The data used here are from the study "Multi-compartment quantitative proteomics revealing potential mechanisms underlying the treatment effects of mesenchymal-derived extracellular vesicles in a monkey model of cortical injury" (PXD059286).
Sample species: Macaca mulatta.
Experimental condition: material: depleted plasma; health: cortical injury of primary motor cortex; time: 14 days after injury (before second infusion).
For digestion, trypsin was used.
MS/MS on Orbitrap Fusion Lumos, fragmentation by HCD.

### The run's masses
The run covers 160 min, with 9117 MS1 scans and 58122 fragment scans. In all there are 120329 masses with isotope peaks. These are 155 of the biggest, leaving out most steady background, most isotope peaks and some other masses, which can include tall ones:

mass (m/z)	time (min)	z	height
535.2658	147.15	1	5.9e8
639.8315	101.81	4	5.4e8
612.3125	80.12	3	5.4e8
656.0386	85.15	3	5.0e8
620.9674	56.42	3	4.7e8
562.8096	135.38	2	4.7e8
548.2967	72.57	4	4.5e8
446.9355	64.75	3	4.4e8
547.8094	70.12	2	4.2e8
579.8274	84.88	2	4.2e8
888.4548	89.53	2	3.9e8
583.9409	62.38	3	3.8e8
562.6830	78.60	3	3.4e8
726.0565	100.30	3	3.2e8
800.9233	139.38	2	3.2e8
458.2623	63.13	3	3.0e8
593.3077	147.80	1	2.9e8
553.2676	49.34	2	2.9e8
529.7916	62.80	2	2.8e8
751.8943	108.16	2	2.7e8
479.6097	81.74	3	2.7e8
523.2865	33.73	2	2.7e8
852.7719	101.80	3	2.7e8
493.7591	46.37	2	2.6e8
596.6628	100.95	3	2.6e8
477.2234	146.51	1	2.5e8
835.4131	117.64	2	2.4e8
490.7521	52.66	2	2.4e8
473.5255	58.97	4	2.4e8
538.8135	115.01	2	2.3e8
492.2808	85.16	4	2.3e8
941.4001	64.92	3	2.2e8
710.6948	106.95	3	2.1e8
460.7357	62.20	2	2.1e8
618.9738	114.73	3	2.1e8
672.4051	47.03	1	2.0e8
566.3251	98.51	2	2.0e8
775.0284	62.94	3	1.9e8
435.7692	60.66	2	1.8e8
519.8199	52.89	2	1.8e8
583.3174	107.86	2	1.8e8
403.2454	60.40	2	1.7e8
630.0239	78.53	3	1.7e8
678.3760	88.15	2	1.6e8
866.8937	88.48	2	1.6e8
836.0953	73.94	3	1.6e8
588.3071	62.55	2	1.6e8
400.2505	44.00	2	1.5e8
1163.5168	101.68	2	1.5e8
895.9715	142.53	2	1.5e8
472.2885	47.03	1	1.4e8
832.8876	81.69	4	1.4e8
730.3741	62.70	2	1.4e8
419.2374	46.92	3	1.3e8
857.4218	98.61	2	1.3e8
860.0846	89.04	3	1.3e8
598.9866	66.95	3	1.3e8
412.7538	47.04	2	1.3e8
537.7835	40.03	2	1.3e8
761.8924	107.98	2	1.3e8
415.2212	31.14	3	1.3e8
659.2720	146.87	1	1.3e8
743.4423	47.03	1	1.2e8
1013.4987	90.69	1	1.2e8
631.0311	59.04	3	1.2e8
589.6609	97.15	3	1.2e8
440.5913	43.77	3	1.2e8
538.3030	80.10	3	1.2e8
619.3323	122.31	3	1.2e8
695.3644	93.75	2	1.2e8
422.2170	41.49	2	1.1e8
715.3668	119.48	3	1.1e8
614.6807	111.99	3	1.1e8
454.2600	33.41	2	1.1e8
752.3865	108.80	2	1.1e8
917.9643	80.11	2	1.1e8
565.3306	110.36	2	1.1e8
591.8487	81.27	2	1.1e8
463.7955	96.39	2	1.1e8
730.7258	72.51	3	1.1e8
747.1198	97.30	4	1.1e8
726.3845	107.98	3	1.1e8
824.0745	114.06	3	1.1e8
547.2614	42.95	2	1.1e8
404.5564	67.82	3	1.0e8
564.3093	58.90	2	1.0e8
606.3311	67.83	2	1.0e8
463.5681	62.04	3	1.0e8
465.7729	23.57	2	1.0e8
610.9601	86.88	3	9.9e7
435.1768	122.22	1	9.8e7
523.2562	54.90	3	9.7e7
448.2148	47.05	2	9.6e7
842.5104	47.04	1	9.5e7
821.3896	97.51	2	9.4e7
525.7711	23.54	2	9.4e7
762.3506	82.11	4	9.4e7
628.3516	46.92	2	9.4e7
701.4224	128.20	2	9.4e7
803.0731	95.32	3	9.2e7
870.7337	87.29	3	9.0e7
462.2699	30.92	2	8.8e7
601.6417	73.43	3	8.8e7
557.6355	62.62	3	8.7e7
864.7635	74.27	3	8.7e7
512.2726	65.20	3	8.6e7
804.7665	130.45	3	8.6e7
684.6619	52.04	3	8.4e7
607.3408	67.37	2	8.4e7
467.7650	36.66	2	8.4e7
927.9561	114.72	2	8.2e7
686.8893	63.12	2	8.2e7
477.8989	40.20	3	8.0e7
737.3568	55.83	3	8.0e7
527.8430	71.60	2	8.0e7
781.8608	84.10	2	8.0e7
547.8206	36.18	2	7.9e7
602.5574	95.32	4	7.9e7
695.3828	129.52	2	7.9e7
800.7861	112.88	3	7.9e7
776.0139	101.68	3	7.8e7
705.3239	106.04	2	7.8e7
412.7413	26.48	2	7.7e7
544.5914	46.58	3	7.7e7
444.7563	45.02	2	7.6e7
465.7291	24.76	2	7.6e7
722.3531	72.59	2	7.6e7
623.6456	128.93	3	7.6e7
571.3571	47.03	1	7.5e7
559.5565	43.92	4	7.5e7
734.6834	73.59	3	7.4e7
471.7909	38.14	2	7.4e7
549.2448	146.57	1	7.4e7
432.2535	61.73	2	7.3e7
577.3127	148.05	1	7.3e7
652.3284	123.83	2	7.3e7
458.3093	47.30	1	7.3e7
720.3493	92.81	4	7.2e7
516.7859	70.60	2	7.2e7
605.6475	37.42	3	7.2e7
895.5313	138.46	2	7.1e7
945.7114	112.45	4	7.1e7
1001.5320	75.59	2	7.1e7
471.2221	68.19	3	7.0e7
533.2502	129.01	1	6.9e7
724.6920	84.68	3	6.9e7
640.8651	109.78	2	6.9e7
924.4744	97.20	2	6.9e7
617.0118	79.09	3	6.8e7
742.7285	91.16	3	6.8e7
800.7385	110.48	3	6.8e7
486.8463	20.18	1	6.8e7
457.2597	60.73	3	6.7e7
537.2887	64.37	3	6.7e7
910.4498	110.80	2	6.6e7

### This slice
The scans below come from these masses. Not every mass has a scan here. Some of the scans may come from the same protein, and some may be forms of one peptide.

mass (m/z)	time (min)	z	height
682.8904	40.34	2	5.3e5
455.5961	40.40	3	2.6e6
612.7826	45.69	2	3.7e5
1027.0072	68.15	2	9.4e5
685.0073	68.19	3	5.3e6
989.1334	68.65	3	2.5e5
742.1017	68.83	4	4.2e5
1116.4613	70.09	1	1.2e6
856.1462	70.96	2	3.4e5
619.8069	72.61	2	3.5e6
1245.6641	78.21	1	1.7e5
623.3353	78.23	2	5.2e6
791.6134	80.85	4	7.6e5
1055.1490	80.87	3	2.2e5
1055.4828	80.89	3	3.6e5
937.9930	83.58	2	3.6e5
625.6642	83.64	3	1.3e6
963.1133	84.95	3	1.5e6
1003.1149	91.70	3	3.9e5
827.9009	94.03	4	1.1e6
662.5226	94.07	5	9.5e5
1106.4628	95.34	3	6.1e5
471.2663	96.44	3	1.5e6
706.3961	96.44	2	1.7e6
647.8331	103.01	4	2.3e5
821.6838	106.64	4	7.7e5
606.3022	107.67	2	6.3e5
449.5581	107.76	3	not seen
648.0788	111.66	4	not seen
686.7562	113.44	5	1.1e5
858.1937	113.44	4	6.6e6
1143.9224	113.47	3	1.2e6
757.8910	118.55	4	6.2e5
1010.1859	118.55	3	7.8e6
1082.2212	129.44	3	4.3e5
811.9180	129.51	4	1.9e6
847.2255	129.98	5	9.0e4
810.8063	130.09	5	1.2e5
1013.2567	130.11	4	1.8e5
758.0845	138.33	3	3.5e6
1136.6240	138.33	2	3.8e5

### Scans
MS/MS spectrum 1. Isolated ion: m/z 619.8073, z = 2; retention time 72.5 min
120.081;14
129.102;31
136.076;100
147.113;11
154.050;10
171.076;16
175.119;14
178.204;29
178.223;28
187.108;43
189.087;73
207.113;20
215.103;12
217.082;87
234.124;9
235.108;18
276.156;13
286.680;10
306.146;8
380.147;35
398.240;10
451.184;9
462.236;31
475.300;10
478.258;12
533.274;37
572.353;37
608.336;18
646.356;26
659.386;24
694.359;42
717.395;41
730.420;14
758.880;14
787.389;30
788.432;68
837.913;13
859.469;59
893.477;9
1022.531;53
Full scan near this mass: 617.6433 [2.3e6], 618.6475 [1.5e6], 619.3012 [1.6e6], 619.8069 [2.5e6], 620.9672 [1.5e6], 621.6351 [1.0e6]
Peak labels: y1-H2O = 129.102, Y immonium = 136.076, y1 = 147.113, a2 = 189.087, internal YA-CO = 207.113, b2 = 217.082, internal YA = 235.108, y2 = 276.156, internal YAA = 306.146, b3 = 380.147, b4 = 451.184, y3 = 462.236, y4 = 533.274, y5 = 646.356, y6 = 717.395, y7 = 788.432, y8 = 859.469, y9 = 1022.531
Proposed sequence: SEYAAALAWEK (99%)
From: Complement component C6 (C6, F7HG52)

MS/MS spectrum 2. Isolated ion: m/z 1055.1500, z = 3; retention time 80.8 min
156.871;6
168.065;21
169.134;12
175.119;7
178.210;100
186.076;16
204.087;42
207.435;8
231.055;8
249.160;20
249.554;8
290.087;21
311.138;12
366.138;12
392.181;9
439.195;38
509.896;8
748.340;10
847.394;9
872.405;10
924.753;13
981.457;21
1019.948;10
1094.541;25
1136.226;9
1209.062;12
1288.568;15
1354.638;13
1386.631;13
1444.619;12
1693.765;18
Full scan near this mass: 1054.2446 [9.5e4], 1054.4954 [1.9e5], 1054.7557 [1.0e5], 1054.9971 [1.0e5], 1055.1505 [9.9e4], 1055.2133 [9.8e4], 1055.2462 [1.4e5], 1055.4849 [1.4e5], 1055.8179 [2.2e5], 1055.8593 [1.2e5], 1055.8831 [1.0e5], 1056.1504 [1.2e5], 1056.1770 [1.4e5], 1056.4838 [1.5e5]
Peak labels: y1 = 175.119, a2 = 249.160, b3 = 392.181, b6 = 748.340, y13²⁺ = 847.394, y23³⁺ = 924.753, y7 = 981.457, y8 = 1094.541, y21²⁺ = 1288.568, y23²⁺ = 1386.631, y13 = 1693.765
Proposed sequence: IYDPVC(+57.02)GTDGKTYPNEC(+57.02)VLC(+57.02)FENQKR (90%)
From: Kazal-like domain-containing protein (EGK_16991, A0A8J8XZX8)

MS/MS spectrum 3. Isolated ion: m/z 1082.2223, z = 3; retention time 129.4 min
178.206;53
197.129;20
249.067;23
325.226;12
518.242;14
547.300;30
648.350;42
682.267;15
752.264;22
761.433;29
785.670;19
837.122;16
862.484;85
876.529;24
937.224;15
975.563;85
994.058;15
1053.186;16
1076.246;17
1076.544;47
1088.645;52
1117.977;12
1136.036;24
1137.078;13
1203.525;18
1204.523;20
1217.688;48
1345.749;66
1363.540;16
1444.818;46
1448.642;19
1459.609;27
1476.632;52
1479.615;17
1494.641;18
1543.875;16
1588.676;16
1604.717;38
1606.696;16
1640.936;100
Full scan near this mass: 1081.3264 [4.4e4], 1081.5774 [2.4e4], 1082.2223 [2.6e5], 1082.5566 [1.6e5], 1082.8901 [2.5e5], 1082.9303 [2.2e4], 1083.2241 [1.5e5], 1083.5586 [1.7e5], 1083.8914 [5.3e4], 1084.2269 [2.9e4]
Peak labels: internal PV = 197.129, internal KPV = 325.226, y4 = 547.300, y5 = 648.350, b11²⁺ = 682.267, y6 = 761.433, y7 = 862.484, y8 = 975.563, p-NH3³⁺ = 1076.544, y9 = 1088.645, b10 = 1203.525, b10 isotope = 1204.523, y10 = 1217.688, y11 = 1345.749, b11 = 1363.540, y12 = 1444.818, b12-NH3 = 1459.609, b12 = 1476.632, y13 = 1543.875, b13 = 1604.717, y14 = 1640.936
Proposed sequence: QGDVEC(+57.02)QRTEC(+57.02)IKPVVQEILTITPFQR (99%)
From: Complement component C6 (C6, F7HG52)

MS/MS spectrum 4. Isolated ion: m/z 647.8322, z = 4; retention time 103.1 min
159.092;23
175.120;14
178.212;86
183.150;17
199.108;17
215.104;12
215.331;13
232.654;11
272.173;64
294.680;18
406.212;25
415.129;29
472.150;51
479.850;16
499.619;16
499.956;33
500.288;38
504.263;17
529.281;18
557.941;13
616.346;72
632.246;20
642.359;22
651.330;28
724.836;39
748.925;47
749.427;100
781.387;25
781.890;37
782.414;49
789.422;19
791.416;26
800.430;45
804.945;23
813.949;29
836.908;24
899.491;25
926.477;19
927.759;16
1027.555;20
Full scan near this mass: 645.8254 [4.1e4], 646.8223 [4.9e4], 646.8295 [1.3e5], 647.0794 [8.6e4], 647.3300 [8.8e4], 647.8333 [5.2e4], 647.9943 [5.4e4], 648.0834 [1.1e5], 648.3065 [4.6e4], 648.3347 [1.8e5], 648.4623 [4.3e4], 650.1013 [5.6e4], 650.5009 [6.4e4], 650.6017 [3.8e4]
Peak labels: y1 = 175.120, y2 = 272.173, b3 = 406.212, y5 = 529.281, b5 = 616.346, y6 = 642.359, y12²⁺ = 651.330, y13²⁺ = 724.836, y14²⁺ = 781.387, y14²⁺ isotope = 781.890, b7-H2O = 782.414, y7 = 789.422, b7 = 800.430, y15-NH3²⁺ = 836.908, b8 = 899.491, y8 = 926.477, b9 = 1027.555
Proposed sequence: KYNPIPSVQLM(+15.99)GNGFHFLAGEPR (99%)
From: Complement component C6 (C6, F7HG52)

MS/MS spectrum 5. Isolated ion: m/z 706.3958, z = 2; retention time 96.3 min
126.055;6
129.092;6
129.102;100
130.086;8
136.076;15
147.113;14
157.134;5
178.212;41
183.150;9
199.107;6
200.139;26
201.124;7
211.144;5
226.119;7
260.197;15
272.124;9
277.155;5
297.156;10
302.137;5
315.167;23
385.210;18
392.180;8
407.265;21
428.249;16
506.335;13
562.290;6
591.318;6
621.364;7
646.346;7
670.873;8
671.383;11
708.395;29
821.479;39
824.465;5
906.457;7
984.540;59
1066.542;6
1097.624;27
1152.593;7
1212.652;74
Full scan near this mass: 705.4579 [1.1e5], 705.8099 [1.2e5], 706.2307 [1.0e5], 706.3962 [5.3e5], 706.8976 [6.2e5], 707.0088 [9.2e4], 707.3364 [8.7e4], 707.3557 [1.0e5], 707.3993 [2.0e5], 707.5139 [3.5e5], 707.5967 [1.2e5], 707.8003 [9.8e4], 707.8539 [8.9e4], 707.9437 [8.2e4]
Peak labels: y1-H2O = 129.102, y1-NH3 = 130.086, Y immonium = 136.076, y1 = 147.113, b2 = 200.139, internal LS = 201.124, y2 = 260.197, internal LY = 277.155, b3-H2O = 297.156, internal SDV = 302.137, b3 = 315.167, internal DLY = 392.180, y3 = 407.265, b4 = 428.249, y4 = 506.335, b5 = 591.318, y5 = 621.364, y11²⁺ = 670.873, y6 = 708.395, y7 = 821.479, b8 = 906.457, y8 = 984.540, y9 = 1097.624, b10 = 1152.593, y10 = 1212.652
Proposed sequence: AKDLYLSDVFLK (99%)
From: Complement component C6 (C6, F7HG52)

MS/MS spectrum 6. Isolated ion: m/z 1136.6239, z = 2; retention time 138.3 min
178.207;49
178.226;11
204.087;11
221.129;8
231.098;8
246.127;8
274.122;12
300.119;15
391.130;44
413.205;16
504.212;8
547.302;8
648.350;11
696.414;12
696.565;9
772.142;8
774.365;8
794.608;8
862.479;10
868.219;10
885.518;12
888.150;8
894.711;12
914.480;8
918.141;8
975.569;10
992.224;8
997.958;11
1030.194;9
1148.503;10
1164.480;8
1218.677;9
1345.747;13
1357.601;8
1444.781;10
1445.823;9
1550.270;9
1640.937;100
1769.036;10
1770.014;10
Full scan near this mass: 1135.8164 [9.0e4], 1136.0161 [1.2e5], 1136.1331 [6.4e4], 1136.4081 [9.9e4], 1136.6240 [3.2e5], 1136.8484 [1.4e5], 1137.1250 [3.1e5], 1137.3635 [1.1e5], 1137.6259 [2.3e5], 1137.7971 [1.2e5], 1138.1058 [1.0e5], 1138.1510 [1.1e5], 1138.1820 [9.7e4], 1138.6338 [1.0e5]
Against scan 3, this peptide measures about 972.41 Da lighter. Recurring here: scan 3's y4, y5, y7, y8, y11 and y14. Moved by the same mass: scan 3's b11 to 391.130 (b3 here), b12 to 504.212 (b4 here).
Peak labels: b2 = 231.098, internal C(+57.02)I-CO = 246.127, internal C(+57.02)I = 274.122, b3 = 391.130, b4 = 504.212, y4 = 547.302, y5 = 648.350, y7 = 862.479, y8 = 975.569, y11 = 1345.747, y14 = 1640.937, y15 = 1769.036
Proposed sequence: TEC(+57.02)IKPVVQEILTITPFQR (99%)
From: Complement component C6 (C6, F7HG52)

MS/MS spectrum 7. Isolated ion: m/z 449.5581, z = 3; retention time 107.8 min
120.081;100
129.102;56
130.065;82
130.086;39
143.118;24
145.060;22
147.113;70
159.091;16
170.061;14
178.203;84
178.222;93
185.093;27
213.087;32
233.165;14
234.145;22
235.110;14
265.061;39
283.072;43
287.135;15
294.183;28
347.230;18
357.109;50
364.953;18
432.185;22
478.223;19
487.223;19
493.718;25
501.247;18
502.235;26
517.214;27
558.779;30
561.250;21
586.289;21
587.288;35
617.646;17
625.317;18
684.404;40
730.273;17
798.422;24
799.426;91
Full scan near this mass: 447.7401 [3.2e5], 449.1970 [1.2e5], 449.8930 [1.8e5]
Peak labels: -
Proposed sequence: none found

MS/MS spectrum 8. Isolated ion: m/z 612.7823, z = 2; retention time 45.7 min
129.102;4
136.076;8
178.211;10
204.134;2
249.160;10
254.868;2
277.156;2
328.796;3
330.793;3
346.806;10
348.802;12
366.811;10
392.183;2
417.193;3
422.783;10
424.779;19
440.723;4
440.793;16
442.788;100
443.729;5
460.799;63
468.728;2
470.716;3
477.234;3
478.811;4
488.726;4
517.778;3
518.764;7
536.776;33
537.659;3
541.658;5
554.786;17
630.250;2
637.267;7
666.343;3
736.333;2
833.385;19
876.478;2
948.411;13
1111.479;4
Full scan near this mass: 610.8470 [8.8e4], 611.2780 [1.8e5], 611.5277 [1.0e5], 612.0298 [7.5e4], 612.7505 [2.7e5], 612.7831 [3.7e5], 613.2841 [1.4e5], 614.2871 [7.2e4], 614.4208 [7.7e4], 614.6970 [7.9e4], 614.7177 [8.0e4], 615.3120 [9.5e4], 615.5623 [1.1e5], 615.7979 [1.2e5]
Peak labels: y1-H2O = 129.102, Y immonium = 136.076, y2 = 204.134, a2 = 249.160, b2 = 277.156, b3 = 392.183, y8²⁺ = 417.193, y5 = 477.234, y6 = 637.267, y7 = 736.333, y8 = 833.385, y9 = 948.411, y10 = 1111.479
Proposed sequence: IYDPVC(+57.02)GTDGK (99%)
From: Kazal-like domain-containing protein (EGK_16991, A0A8J8XZX8)

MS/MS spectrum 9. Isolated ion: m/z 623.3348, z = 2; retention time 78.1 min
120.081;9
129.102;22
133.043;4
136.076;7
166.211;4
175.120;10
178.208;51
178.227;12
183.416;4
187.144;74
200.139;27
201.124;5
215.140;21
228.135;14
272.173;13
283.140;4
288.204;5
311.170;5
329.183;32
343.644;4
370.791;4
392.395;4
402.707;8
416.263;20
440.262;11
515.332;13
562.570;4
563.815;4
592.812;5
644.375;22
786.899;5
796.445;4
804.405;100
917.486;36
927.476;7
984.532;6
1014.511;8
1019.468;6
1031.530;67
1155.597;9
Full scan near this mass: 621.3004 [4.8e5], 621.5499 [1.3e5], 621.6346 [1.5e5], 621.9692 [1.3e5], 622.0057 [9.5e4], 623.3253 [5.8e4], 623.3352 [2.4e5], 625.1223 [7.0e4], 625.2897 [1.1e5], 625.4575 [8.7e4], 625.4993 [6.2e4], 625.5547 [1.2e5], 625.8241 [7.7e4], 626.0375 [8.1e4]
Peak labels: C(cam) immonium = 133.043, y1 = 175.120, a2 = 187.144, internal LN-CO = 200.139, b2 = 215.140, internal LN = 228.135, y2 = 288.204, b3-H2O = 311.170, b3 = 329.183, y7²⁺ = 402.707, y4 = 416.263, y5 = 515.332, y6 = 644.375, y7 = 804.405, y8 = 917.486, y9-NH3 = 1014.511, y9 = 1031.530
Proposed sequence: TLNIC(+57.02)EVGAIR (99%)
From: Complement component C6 (C6, F7HG52)

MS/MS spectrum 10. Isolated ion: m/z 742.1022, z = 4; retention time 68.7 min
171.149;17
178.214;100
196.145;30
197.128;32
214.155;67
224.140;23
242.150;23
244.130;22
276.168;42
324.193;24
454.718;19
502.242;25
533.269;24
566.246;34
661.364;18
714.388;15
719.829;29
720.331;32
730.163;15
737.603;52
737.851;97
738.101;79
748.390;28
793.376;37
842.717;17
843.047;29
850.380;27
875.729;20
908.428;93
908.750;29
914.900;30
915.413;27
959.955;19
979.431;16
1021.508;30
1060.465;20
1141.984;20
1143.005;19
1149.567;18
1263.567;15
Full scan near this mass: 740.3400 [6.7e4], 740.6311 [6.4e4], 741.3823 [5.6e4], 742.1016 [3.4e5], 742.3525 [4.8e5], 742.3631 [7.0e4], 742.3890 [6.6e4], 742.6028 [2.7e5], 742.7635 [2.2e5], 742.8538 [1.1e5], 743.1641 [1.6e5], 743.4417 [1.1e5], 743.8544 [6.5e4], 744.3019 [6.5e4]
Peak labels: a2 = 214.155, b2-H2O = 224.140, b2 = 242.150, internal DK = 244.130, y2 = 276.168, b3-NH3 = 324.193, y7²⁺ = 454.718, y4 = 533.269, y5 = 661.364, y11²⁺ = 719.829, y11²⁺ isotope = 720.331, p-H2O⁴⁺ = 737.603, p-NH3⁴⁺ = 737.851, p-NH3⁴⁺ isotope = 738.101, y6 = 748.390, y19³⁺ = 842.717, y19³⁺ isotope = 843.047, y13²⁺ = 850.380, y20³⁺ = 875.729, y7 = 908.428, y21³⁺ = 908.750, y14²⁺ = 914.900, y8 = 1021.508, y16²⁺ = 1060.465, y17²⁺ = 1141.984, y9 = 1149.567, y19²⁺ = 1263.567
Proposed sequence: QIVVDKYYQENFC(+57.02)EQIC(+57.02)SKQETR (99%)
From: Complement component C6 (C6, F7HG52)

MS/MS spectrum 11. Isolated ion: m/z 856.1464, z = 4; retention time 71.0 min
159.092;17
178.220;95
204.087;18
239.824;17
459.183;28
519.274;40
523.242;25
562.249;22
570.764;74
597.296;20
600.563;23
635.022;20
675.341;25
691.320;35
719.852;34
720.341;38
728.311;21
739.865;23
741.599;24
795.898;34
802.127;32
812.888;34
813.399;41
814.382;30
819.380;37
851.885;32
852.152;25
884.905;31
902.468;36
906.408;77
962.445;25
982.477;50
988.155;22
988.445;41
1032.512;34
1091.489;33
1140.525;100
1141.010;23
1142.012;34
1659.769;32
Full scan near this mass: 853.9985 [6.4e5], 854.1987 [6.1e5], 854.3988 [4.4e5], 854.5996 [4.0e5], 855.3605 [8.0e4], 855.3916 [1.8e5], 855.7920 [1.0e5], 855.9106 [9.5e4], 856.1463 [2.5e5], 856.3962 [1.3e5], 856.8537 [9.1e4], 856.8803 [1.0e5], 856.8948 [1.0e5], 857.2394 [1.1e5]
Peak labels: W immonium = 159.092, b4 = 459.183, y4 = 519.274, y10-NH3²⁺ = 562.249, y10²⁺ = 570.764, y6 = 691.320, y14²⁺ = 719.852, y19³⁺ = 720.341, y15²⁺ = 812.888, y23³⁺ = 814.382, y7 = 819.380, y8 = 906.408, b9-H2O = 962.445, b21²⁺ = 1091.489, y10 = 1140.525, b22²⁺ = 1141.010, b16 = 1659.769
Proposed sequence: TDNQPLHSSPGGASFYHWGAAVPHSQGDALC(+57.02)R at M+1 (90%)
From: ADAM metallopeptidase with thrombospondin type 1 motif 13 (ADAMTS13, F6R6A8)

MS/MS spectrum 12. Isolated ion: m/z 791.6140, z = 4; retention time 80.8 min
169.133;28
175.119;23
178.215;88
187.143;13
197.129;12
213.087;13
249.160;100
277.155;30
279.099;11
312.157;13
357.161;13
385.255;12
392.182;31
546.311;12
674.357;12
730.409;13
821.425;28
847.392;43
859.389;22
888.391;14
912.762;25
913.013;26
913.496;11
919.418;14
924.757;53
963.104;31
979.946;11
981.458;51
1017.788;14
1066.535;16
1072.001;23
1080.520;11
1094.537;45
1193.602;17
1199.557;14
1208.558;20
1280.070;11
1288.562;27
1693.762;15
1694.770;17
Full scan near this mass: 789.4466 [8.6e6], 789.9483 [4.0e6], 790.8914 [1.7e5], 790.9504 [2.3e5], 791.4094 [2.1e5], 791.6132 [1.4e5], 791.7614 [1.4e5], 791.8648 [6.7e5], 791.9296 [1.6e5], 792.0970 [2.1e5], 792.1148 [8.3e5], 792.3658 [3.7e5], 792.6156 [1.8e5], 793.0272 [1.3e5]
Same neutral mass as scan 2, in a different charge state and at about the same time. Shared peaks include scan 2's b3, y1, y7, y8, y13, y13²⁺, y21²⁺ and y23³⁺.
Peak labels: internal PV-CO = 169.133, y1 = 175.119, internal PV = 197.129, internal DP = 213.087, a2 = 249.160, b2 = 277.155, internal YD = 279.099, internal DPV = 312.157, internal PVC(+57.02) = 357.161, b3 = 392.182, y5 = 674.357, y6 = 821.425, y13²⁺ = 847.392, y21³⁺ = 859.389, b8-H2O = 888.391, y23³⁺ = 924.757, y24³⁺ = 963.104, y7 = 981.458, y17²⁺ = 1072.001, y8 = 1094.537, y9 = 1193.602, y20-H2O²⁺ = 1199.557, y20²⁺ = 1208.558, y21-NH3²⁺ = 1280.070, y21²⁺ = 1288.562, y13 = 1693.762, y13 isotope = 1694.770
Proposed sequence: IYDPVC(+57.02)GTDGKTYPNEC(+57.02)VLC(+57.02)FENQKR (90%)
From: Kazal-like domain-containing protein (EGK_16991, A0A8J8XZX8)

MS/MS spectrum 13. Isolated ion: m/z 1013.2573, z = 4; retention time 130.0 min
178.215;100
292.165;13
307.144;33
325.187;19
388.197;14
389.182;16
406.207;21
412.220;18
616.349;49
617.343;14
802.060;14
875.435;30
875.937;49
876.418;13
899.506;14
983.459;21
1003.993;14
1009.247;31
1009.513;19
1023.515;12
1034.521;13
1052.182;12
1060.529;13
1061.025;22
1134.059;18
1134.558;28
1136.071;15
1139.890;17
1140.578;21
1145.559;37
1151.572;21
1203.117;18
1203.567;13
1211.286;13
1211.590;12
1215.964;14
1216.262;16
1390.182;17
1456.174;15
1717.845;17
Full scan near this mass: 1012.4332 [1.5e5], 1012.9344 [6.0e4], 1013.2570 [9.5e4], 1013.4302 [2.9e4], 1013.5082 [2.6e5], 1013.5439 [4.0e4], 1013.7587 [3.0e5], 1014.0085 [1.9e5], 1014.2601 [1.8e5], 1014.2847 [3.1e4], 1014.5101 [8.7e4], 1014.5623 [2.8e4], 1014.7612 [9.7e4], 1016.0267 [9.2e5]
Compared with scan 4, this peptide measures about 1461.70 Da heavier. Recurring here: scan 4's b3, b5 and b8.
Peak labels: b2 = 292.165, y2 = 307.144, internal NPI = 325.187, b3-H2O = 388.197, b3-NH3 = 389.182, b3 = 406.207, internal PSVQ = 412.220, b5 = 616.349, y22³⁺ = 802.060, y16²⁺ = 875.435, y16²⁺ isotope = 875.937, b8 = 899.506, y9 = 983.459, y19²⁺ = 1003.993, y20²⁺ = 1060.529, y20²⁺ isotope = 1061.025, y21²⁺ = 1134.059, y21²⁺ isotope = 1134.558, y32³⁺ = 1145.559, y11 = 1211.590, y26²⁺ = 1390.182, y32²⁺ = 1717.845
Proposed sequence: KYNPIPSVQLMGNGFHFLAGEPRGEVLDNSFTGGIC(+57.02)K (90%)
From: Complement component C6 (C6, F7HG52)

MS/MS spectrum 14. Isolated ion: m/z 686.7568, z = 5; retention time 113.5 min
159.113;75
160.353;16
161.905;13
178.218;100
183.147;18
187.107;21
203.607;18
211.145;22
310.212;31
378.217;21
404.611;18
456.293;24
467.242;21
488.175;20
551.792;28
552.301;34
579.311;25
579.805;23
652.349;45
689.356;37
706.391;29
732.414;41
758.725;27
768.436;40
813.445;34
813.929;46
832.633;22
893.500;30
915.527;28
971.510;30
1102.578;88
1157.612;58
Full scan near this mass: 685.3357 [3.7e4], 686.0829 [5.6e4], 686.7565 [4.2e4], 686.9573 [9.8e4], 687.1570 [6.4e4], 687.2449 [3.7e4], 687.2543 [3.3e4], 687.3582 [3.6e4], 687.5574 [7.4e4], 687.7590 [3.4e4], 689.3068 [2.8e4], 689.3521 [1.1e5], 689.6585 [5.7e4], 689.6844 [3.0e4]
Peak labels: a2 = 159.113, b2 = 187.107, internal PL = 211.145, internal PLV = 310.212, b4 = 456.293, y9²⁺ = 551.792, b11²⁺ = 579.311, y11²⁺ = 689.356, y6 = 732.414, b7 = 768.436, y15²⁺ = 893.500, y9 = 1102.578, b11 = 1157.612
Proposed sequence: SVLRPSQFGGQPC(+57.02)TEPLVVFQPC(+57.02)IPSKLC(+57.02)K (90%)
From: Complement component C6 (C6, F7HG52)

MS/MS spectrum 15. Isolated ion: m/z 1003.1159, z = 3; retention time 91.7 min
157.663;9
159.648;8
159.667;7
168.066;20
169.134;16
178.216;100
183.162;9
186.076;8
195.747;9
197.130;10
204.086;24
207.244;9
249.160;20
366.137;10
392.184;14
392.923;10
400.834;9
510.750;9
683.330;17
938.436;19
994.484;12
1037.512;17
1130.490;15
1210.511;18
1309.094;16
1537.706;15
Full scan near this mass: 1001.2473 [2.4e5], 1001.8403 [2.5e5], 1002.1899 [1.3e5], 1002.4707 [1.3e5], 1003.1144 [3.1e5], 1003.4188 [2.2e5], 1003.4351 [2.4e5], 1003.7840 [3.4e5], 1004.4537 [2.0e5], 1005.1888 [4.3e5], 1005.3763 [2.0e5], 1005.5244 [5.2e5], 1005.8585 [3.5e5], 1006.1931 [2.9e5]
Compared with scan 12, the neutral mass is about 156.10 Da lighter. The peaks in common include that scan's b3. Moved by the same mass, divided by the ion's charge: that scan's y8 to 938.436 (y7 here), y9 to 1037.512 (y8 here), y20²⁺ to 1130.490 (y19²⁺ here), y21²⁺ to 1210.511 (y20²⁺ here).
Peak labels: a2 = 249.160, b3 = 392.184, y8-NH3²⁺ = 510.750, y7 = 938.436, y8 = 1037.512, y19²⁺ = 1130.490, y20²⁺ = 1210.511, y12 = 1537.706
Proposed sequence: IYDPVC(+57.02)GTDGKTYPNEC(+57.02)VLC(+57.02)FENQK (90%)
From: Kazal-like domain-containing protein (EGK_16991, A0A8J8XZX8)

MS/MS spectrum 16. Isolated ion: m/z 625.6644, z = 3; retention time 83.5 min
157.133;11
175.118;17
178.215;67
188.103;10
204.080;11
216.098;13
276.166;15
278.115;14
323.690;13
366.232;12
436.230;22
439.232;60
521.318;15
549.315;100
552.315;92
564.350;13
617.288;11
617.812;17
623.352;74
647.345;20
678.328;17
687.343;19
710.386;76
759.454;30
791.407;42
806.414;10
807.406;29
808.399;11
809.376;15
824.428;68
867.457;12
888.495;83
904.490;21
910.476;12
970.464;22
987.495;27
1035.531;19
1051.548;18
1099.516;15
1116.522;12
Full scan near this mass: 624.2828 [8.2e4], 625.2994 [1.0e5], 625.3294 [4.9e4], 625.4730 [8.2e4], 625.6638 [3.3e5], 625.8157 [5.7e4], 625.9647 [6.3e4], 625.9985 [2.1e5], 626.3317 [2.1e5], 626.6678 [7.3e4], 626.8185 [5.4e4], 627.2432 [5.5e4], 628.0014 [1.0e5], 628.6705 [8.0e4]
Peak labels: a2 = 157.133, y1 = 175.118, y2 = 276.166, internal YN = 278.115, b6²⁺ = 323.690, b4 = 436.230, y3 = 439.232, a5 = 521.318, b5 = 549.315, y4 = 552.315, b11-H2O²⁺ = 617.812, y5 = 623.352, y6 = 710.386, b7 = 759.454, b14-H2O²⁺ = 791.407, y7-H2O = 806.414, y7-NH3 = 807.406, y7 = 824.428, b8 = 888.495, y8-NH3 = 970.464, y8 = 987.495, b9 = 1051.548, y9-NH3 = 1099.516, y9 = 1116.522
Proposed sequence: ALNHLPLEYNSALYTR (99%)
From: a variant or close relative of Complement component C6 (C6, F7HG52)

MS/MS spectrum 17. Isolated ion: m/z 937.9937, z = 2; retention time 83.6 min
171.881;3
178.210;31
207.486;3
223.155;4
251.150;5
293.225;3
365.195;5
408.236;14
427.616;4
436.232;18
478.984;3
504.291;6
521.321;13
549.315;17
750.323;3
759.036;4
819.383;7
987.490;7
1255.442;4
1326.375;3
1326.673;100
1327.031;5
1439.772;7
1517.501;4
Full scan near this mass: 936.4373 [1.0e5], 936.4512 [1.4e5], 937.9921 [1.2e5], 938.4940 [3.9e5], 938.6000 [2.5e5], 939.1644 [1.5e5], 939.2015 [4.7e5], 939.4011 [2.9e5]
The same neutral mass as scan 16, at another charge and at about the same time. Shared peaks include scan 16's b4, b5 and y8.
Peak labels: internal HL-CO = 223.155, internal HL = 251.150, internal LNH = 365.195, a4 = 408.236, b4 = 436.232, a5 = 521.321, b5 = 549.315, y8 = 987.490, y11 = 1326.673, y12 = 1439.772
Proposed sequence: ALNHLPLEYNSALYTR (60%)
From: a variant or close relative of Complement component C6 (C6, F7HG52), if the peptide is right

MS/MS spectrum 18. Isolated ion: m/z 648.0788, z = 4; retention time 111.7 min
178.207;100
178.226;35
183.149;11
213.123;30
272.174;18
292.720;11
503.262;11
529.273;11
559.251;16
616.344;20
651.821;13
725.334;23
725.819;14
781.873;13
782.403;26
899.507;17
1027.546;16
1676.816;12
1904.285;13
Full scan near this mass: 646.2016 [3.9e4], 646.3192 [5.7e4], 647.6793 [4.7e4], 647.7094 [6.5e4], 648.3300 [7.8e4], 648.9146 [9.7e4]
Relative to scan 4, the neutral mass is about 0.99 Da heavier. The peaks in common include scan 4's b5, b8, b9, y2 and y5. Moved by the same mass, divided by the ion's charge: scan 4's y12²⁺ to 651.821, y13²⁺ to 725.334, y14²⁺ to 781.873.
Peak labels: y2 = 272.174, b4 = 503.262, y5 = 529.273, b5 = 616.344, y12²⁺ = 651.821, y13²⁺ = 725.334, y14²⁺ = 781.873, b8 = 899.507, b9 = 1027.546
Proposed sequence: KYNPIPSVQLM(+15.99)GN(+0.98)GFHFLAGEPR (75%)
From: Complement component C6 (C6, F7HG52), if the peptide is right

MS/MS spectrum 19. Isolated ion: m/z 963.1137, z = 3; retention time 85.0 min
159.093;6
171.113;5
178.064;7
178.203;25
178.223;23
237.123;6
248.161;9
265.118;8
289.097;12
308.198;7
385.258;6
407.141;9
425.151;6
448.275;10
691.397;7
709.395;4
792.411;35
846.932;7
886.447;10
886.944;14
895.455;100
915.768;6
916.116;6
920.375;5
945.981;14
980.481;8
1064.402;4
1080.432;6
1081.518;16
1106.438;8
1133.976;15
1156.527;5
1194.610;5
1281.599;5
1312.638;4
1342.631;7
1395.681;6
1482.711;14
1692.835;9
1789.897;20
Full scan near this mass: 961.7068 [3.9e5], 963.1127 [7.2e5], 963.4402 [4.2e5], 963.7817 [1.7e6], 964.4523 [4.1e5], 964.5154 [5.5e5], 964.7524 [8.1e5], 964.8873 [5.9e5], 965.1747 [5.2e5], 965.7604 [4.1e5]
Peak labels: W immonium = 159.093, a2 = 237.123, y2 = 248.161, b2 = 265.118, internal C(+57.02)Q = 289.097, internal PPI = 308.198, b3-H2O = 407.141, b3 = 425.151, y4 = 448.275, y6 = 691.397, y15²⁺ = 846.932, y16-H2O²⁺ = 886.447, y16-NH3²⁺ = 886.944, y16²⁺ = 895.455, y17²⁺ = 945.981, y8 = 980.481, b9-H2O = 1080.432, y9 = 1081.518, y10 = 1194.610, y12 = 1395.681, y13 = 1482.711, y15 = 1692.835, y16 = 1789.897
Proposed sequence: YTC(+57.02)QGNSWTPPISNSLTC(+57.02)EKDSLTK (99%)
From: Complement component C6 (C6, F7HG52)

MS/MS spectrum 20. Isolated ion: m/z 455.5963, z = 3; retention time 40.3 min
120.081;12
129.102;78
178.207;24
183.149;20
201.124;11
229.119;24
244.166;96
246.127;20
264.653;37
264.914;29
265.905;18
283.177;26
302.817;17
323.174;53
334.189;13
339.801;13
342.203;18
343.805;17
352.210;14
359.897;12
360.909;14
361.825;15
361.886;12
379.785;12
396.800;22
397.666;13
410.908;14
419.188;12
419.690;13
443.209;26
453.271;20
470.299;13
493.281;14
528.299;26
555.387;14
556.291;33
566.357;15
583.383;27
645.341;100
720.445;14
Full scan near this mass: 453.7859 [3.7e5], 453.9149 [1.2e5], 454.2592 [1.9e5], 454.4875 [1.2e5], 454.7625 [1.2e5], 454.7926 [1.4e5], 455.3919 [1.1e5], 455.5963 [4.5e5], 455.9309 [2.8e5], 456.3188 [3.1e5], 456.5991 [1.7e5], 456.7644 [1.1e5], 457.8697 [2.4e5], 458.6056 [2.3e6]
Peak labels: internal PGK = 283.177, y6²⁺ = 323.174, internal VEI = 342.203, b6-NH3²⁺ = 352.210, internal PGKC(+57.02) = 443.209, b4-NH3 = 453.271, b4 = 470.299, internal EILH = 493.281, a5 = 555.387, internal PGKC(+57.02)L = 556.291, b5-NH3 = 566.357, b5 = 583.383, y6 = 645.341, b6 = 720.445
Proposed sequence: KVEILHPGKC(+57.02)LA (90%)
From: Complement component C6 (C6, F7HG52)

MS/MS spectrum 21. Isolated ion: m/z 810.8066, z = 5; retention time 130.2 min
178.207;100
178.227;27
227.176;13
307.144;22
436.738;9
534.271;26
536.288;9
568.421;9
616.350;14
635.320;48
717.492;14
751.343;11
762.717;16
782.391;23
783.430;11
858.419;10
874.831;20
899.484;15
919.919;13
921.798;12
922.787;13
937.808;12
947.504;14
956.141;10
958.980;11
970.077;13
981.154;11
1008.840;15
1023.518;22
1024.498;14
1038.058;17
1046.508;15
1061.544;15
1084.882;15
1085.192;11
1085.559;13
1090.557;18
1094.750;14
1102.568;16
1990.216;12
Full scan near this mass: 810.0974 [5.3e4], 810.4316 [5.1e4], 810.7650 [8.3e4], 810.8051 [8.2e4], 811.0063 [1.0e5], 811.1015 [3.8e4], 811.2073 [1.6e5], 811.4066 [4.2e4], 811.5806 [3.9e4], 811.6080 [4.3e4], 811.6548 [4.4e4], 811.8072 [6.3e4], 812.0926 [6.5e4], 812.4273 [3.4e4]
Peak labels: y2 = 307.144, y5 = 534.271, b5 = 616.350, y6 = 635.320, y7 = 782.391
Proposed sequence: KYNPIPSVQLMGNGFHFLAGEPRGEVLDNSFTGGIC(+57.02)K (60%)
From: Complement component C6 (C6, F7HG52), if the peptide is right

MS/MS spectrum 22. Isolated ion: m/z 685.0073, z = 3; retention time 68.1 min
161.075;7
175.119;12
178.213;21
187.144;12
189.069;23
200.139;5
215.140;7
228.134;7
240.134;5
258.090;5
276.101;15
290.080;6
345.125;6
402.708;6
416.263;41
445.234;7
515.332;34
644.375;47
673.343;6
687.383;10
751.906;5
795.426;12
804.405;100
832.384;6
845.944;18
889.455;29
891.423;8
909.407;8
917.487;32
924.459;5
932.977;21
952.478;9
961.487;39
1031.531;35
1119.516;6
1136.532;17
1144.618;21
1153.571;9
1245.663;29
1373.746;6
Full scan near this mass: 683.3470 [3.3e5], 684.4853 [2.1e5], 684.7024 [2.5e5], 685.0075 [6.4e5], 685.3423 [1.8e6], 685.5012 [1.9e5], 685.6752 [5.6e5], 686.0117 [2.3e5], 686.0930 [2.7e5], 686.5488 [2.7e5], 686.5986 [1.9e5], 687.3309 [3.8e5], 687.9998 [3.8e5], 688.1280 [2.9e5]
Compared with scan 9, the neutral mass is about 807.35 Da heavier. Recurring here: that scan's y1, y4, y5, y6, y7, y7²⁺, y8 and y9. Shifted by that mass: that scan's b3 to 1136.532 (b11 here).
Peak labels: a2 = 161.075, y1 = 175.119, internal TL-CO = 187.144, b2 = 189.069, internal LN-CO = 200.139, internal TL = 215.140, internal LN = 228.134, b3-H2O = 258.090, b3 = 276.101, internal C(+57.02)E = 290.080, b4-H2O = 345.125, y7²⁺ = 402.708, y4 = 416.263, y5 = 515.332, y6 = 644.375, y12²⁺ = 687.383, y13²⁺ = 751.906, y14²⁺ = 795.426, y7 = 804.405, y15²⁺ = 845.944, y16²⁺ = 889.455, b9 = 909.407, y8 = 917.487, y17-NH3²⁺ = 924.459, y17²⁺ = 932.977, y18-H2O²⁺ = 952.478, y18²⁺ = 961.487, y9 = 1031.531, b11 = 1136.532, y10 = 1144.618, y11 = 1245.663, y12 = 1373.746
Proposed sequence: MGSSTSEKTLNIC(+57.02)EVGAIR (99%)
From: Complement component C6 (C6, F7HG52)

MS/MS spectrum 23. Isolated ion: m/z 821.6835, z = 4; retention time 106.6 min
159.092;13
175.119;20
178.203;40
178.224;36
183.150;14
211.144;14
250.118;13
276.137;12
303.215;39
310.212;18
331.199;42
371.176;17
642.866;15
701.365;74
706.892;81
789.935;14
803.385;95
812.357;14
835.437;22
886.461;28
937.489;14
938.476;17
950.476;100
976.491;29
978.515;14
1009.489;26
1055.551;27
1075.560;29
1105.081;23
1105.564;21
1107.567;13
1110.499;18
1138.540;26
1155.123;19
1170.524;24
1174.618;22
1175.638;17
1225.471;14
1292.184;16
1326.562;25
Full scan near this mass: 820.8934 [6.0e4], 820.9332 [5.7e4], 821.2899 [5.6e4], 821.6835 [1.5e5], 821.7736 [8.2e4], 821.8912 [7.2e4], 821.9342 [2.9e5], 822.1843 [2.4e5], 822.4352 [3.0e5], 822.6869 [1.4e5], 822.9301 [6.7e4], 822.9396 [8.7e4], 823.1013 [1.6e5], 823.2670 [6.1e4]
Peak labels: internal PL-CO = 183.150, internal PL = 211.144, internal PLV = 310.212, y3 = 331.199, internal PC(+57.02)I = 371.176, b12²⁺ = 642.866, y6 = 701.365, b13²⁺ = 706.892, b15²⁺ = 835.437, b17²⁺ = 950.476, y8 = 976.491, b19²⁺ = 1055.551, y9 = 1075.560, b20²⁺ = 1105.081, y10 = 1174.618, b23²⁺ = 1292.184
Proposed sequence: VRSVLRPSQFGGQPC(+57.02)TEPLVVFQPC(+57.02)IPSK (90%)
From: Complement component C6 (C6, F7HG52)

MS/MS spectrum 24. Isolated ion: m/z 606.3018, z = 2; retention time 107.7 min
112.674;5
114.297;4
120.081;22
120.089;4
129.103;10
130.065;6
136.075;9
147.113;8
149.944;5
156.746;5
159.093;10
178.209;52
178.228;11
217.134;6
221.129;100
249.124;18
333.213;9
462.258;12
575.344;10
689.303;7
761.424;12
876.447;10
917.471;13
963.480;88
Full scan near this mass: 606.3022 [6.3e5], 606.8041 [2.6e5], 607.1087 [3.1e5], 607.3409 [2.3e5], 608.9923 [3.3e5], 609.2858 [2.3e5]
Peak labels: F immonium = 120.081, y1-H2O = 129.103, y1 = 147.113, W immonium = 159.093, a2 = 221.129, b2 = 249.124, y3 = 333.213, y4 = 462.258, y5 = 575.344, y6 = 761.424, y7 = 876.447, y8 = 963.480
Proposed sequence: TFSDWLESVK (99%)
From: Complement component C6 (C6, F7HG52)

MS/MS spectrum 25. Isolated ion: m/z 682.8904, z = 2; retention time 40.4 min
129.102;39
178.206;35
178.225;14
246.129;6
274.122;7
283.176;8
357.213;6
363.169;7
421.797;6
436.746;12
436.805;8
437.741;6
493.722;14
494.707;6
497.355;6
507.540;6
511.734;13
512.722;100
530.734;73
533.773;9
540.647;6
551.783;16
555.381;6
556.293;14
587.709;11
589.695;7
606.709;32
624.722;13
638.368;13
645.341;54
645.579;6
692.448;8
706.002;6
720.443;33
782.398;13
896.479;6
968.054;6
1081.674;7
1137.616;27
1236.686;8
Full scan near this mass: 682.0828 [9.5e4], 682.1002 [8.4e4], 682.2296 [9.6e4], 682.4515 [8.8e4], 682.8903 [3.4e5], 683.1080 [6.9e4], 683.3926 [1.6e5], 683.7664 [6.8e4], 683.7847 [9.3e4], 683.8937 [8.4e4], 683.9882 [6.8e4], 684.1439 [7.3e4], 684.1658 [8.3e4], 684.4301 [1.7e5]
Peak labels: internal PGK = 283.176, b3 = 357.213, y3 = 363.169, internal PGKC(+57.02)L = 556.293, b11²⁺ = 638.368, y6 = 645.341, a6 = 692.448, b6 = 720.443, y7 = 782.398, y10 = 1137.616, y11 = 1236.686
Proposed sequence: KVEILHPGKC(+57.02)LA (99%)
From: Complement component C6 (C6, F7HG52)

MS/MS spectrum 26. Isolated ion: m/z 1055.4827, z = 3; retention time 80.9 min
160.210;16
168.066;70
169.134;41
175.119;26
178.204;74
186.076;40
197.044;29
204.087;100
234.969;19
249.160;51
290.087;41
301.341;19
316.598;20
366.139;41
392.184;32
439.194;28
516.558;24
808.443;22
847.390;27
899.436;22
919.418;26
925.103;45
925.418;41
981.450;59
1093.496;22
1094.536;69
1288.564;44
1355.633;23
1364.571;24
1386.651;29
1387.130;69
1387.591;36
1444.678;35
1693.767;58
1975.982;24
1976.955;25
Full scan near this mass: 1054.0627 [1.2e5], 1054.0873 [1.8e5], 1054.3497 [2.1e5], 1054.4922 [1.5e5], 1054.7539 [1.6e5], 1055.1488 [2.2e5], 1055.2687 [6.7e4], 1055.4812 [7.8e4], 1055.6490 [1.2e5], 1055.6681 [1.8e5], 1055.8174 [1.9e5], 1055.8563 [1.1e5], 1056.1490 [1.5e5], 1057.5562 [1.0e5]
Peak labels: y1 = 175.119, a2 = 249.160, b3 = 392.184, y13²⁺ = 847.390, y7 = 981.450, y8 = 1094.536, y21²⁺ = 1288.564, y13 = 1693.767
Proposed sequence: IYDPVC(+57.02)GTDGKTYPNEC(+57.02)VLC(+57.02)FENQKR at M+1 (60%)
From: Kazal-like domain-containing protein (EGK_16991, A0A8J8XZX8), if the peptide is right

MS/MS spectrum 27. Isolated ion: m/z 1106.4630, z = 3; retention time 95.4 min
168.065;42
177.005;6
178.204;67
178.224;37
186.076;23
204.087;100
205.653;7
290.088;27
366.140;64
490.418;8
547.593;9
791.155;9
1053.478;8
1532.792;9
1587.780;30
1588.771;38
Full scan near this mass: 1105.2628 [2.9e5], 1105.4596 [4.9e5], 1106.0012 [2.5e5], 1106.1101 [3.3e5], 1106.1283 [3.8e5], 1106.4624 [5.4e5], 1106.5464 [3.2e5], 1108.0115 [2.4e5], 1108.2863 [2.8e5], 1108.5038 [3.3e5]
Peak labels: -
Proposed sequence: no reliable match

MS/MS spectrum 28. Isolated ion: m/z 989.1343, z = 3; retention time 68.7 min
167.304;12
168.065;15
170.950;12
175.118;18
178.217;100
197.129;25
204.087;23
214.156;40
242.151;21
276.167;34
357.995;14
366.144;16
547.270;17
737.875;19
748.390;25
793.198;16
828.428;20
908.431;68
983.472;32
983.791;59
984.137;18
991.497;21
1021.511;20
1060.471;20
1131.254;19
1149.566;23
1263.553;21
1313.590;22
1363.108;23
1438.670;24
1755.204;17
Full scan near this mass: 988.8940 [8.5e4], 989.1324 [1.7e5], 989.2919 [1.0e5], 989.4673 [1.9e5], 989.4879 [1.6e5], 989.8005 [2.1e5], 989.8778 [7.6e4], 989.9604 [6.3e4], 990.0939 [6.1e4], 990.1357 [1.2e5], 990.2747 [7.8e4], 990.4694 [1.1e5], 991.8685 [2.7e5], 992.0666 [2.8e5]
The same neutral mass as scan 10, in a different charge state and at about the same time. The peaks in common include that scan's b2, y2, y6, y7, y8, y9, y16²⁺ and y19²⁺.
Peak labels: y1 = 175.118, a2 = 214.156, b2 = 242.151, y2 = 276.167, y6 = 748.390, y7 = 908.431, p-NH3³⁺ = 983.472, y8 = 1021.511, y16²⁺ = 1060.471, y9 = 1149.566, y19²⁺ = 1263.553, y11 = 1438.670
Proposed sequence: QIVVDKYYQENFC(+57.02)EQIC(+57.02)SKQETR (90%)
From: Complement component C6 (C6, F7HG52)

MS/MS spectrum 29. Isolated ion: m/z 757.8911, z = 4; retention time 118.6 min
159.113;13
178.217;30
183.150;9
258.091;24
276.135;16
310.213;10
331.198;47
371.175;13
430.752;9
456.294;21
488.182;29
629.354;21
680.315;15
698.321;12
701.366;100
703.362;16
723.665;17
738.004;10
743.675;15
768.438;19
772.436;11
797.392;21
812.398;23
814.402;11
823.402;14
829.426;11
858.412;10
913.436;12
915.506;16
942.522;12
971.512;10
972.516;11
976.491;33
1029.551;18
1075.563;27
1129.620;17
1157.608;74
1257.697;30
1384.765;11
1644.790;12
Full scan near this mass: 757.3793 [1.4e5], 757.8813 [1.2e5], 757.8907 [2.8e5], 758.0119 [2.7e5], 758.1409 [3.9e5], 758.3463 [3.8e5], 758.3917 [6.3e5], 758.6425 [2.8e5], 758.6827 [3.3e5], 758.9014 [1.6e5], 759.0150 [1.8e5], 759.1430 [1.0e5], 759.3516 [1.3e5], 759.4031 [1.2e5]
Compared with scan 23, the neutral mass is about 255.17 Da lighter. The peaks in common include scan 23's y3, y6, y8 and y9.
Peak labels: a2 = 159.113, internal PC(+57.02) = 258.091, internal QF = 276.135, internal PLV = 310.213, y3 = 331.198, internal PC(+57.02)I = 371.175, b4 = 456.294, internal PC(+57.02)TE = 488.182, internal PC(+57.02)TEPL = 698.321, y6 = 701.366, b7 = 768.438, y7-NH3 = 812.398, y7 = 829.426, b8 = 915.506, y8 = 976.491, b10 = 1029.551, y9 = 1075.563, a11 = 1129.620, b11 = 1157.608, y12 = 1384.765, b15 = 1644.790
Proposed sequence: SVLRPSQFGGQPC(+57.02)TEPLVVFQPC(+57.02)IPSK (90%)
From: Complement component C6 (C6, F7HG52)

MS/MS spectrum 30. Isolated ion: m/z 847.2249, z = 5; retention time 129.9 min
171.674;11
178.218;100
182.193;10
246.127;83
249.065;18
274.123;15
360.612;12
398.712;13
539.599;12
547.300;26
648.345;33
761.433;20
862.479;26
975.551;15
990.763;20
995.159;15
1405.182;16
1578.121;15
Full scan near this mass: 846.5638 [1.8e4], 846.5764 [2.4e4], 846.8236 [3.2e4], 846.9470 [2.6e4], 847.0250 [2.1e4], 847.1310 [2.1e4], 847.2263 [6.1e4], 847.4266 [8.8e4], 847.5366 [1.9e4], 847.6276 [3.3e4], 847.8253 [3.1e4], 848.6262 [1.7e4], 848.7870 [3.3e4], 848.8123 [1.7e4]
Peak labels: a2 = 246.127, b2 = 274.123, y4 = 547.300, y5 = 648.345, y6 = 761.433, y7 = 862.479, y8 = 975.551
Proposed sequence: C(+57.02)LPDGTWRQGDVEC(+57.02)QRTEC(+57.02)IKPVVQEILTITPFQR at M+2 (55%)
From: Complement component C6 (C6, F7HG52), if the peptide is right

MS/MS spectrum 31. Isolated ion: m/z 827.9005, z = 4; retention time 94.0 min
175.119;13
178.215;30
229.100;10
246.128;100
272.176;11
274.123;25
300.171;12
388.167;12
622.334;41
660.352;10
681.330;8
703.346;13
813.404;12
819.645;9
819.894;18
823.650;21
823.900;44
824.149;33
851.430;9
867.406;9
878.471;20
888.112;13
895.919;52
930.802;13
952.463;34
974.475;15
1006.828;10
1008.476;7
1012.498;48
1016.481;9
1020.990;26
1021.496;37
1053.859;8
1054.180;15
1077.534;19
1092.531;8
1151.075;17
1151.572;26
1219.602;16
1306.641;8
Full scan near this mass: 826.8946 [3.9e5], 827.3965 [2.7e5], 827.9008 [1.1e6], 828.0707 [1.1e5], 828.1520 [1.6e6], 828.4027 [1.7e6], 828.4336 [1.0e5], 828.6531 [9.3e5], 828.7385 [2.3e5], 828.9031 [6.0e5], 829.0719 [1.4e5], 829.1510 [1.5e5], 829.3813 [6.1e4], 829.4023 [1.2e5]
Peak labels: y1 = 175.119, a2 = 246.128, b2 = 274.123, b3 = 388.167, y10²⁺ = 622.334, y5 = 660.352, b11²⁺ = 703.346, y20³⁺ = 813.404, p-NH3⁴⁺ = 823.650, y13²⁺ = 823.900, y14²⁺ = 867.406, y15²⁺ = 895.919, y16²⁺ = 952.463, y24³⁺ = 974.475, b8 = 1008.476, y25³⁺ = 1012.498, y17²⁺ = 1020.990, y17²⁺ isotope = 1021.496, y18²⁺ = 1077.534, y19²⁺ = 1151.075, y19²⁺ isotope = 1151.572, y20²⁺ = 1219.602
Proposed sequence: C(+57.02)LNNQQLHFLHIGSC(+57.02)QDGRQLEWGLER (99%)
From: Complement component C6 (C6, F7HG52)

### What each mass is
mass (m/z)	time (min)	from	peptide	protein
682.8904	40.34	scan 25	KVEILHPGKC(+57.02)LA	Complement component C6 (F7HG52)
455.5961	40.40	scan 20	KVEILHPGKC(+57.02)LA	Complement component C6 (F7HG52)
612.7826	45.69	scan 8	IYDPVC(+57.02)GTDGK	Kazal-like domain-containing protein (A0A8J8XZX8)
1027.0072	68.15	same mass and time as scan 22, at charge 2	MGSSTSEKTLNIC(+57.02)EVGAIR	Complement component C6 (F7HG52)
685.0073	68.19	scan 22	MGSSTSEKTLNIC(+57.02)EVGAIR	Complement component C6 (F7HG52)
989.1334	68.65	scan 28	QIVVDKYYQENFC(+57.02)EQIC(+57.02)SKQETR	Complement component C6 (F7HG52)
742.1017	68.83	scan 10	QIVVDKYYQENFC(+57.02)EQIC(+57.02)SKQETR	Complement component C6 (F7HG52)
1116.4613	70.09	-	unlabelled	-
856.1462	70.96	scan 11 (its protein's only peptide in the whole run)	TDNQPLHSSPGGASFYHWGAAVPHSQGDALC(+57.02)R at M+1	ADAMTS13 (rests on one peptide)
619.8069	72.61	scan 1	SEYAAALAWEK	Complement component C6 (F7HG52)
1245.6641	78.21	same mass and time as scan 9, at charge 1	TLNIC(+57.02)EVGAIR	Complement component C6 (F7HG52)
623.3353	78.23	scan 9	TLNIC(+57.02)EVGAIR	Complement component C6 (F7HG52)
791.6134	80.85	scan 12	IYDPVC(+57.02)GTDGKTYPNEC(+57.02)VLC(+57.02)FENQKR	Kazal-like domain-containing protein (A0A8J8XZX8)
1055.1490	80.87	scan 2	IYDPVC(+57.02)GTDGKTYPNEC(+57.02)VLC(+57.02)FENQKR	Kazal-like domain-containing protein (A0A8J8XZX8)
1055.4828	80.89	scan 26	IYDPVC(+57.02)GTDGKTYPNEC(+57.02)VLC(+57.02)FENQKR at M+1 (uncertain)	Kazal-like domain-containing protein (A0A8J8XZX8), if the peptide is right
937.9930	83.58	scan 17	ALNHLPLEYNSALYTR (uncertain)	a variant or close relative of Complement component C6 (F7HG52), if the peptide is right
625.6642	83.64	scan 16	ALNHLPLEYNSALYTR	a variant or close relative of Complement component C6 (F7HG52)
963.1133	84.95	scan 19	YTC(+57.02)QGNSWTPPISNSLTC(+57.02)EKDSLTK	Complement component C6 (F7HG52)
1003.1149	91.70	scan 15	IYDPVC(+57.02)GTDGKTYPNEC(+57.02)VLC(+57.02)FENQK	Kazal-like domain-containing protein (A0A8J8XZX8)
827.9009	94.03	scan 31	C(+57.02)LNNQQLHFLHIGSC(+57.02)QDGRQLEWGLER	Complement component C6 (F7HG52)
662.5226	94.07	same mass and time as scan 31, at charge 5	C(+57.02)LNNQQLHFLHIGSC(+57.02)QDGRQLEWGLER	Complement component C6 (F7HG52)
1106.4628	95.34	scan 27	unlabelled	-
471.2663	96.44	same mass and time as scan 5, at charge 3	AKDLYLSDVFLK	Complement component C6 (F7HG52)
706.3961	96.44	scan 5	AKDLYLSDVFLK	Complement component C6 (F7HG52)
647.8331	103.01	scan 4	KYNPIPSVQLM(+15.99)GNGFHFLAGEPR	Complement component C6 (F7HG52)
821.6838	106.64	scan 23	VRSVLRPSQFGGQPC(+57.02)TEPLVVFQPC(+57.02)IPSK	Complement component C6 (F7HG52)
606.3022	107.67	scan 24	TFSDWLESVK	Complement component C6 (F7HG52)
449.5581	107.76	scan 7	unlabelled	-
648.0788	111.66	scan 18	KYNPIPSVQLM(+15.99)GN(+0.98)GFHFLAGEPR (uncertain)	Complement component C6 (F7HG52), if the peptide is right
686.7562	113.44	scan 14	SVLRPSQFGGQPC(+57.02)TEPLVVFQPC(+57.02)IPSKLC(+57.02)K	Complement component C6 (F7HG52)
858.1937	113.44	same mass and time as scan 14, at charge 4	SVLRPSQFGGQPC(+57.02)TEPLVVFQPC(+57.02)IPSKLC(+57.02)K	Complement component C6 (F7HG52)
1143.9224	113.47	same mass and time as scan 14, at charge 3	SVLRPSQFGGQPC(+57.02)TEPLVVFQPC(+57.02)IPSKLC(+57.02)K	Complement component C6 (F7HG52)
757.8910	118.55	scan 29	SVLRPSQFGGQPC(+57.02)TEPLVVFQPC(+57.02)IPSK	Complement component C6 (F7HG52)
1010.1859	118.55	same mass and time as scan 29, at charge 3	SVLRPSQFGGQPC(+57.02)TEPLVVFQPC(+57.02)IPSK	Complement component C6 (F7HG52)
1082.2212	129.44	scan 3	QGDVEC(+57.02)QRTEC(+57.02)IKPVVQEILTITPFQR	Complement component C6 (F7HG52)
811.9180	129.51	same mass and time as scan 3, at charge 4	QGDVEC(+57.02)QRTEC(+57.02)IKPVVQEILTITPFQR	Complement component C6 (F7HG52)
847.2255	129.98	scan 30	C(+57.02)LPDGTWRQGDVEC(+57.02)QRTEC(+57.02)IKPVVQEILTITPFQR at M+2 (uncertain)	Complement component C6 (F7HG52), if the peptide is right
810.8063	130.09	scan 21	KYNPIPSVQLMGNGFHFLAGEPRGEVLDNSFTGGIC(+57.02)K (uncertain)	Complement component C6 (F7HG52), if the peptide is right
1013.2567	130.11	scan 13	KYNPIPSVQLMGNGFHFLAGEPRGEVLDNSFTGGIC(+57.02)K	Complement component C6 (F7HG52)
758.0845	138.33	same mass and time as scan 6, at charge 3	TEC(+57.02)IKPVVQEILTITPFQR	Complement component C6 (F7HG52)
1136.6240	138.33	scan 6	TEC(+57.02)IKPVVQEILTITPFQR	Complement component C6 (F7HG52)

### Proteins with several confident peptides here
- Scans 1, 3, 4, 5, 6, 9, 10, 13, 14, 16, 19, 20, 22, 23, 24, 25, 28, 29 and 31: 17 peptides of Complement component C6 (C6, F7HG52) or of its close relatives. Scans 17, 18, 21 and 30 may belong here too.
- Scans 2, 8, 12 and 15: 3 peptides of Kazal-like domain-containing protein (EGK_16991, A0A8J8XZX8). These scans cover residues 42-67 of its 79 residues. Scan 26 may belong here too.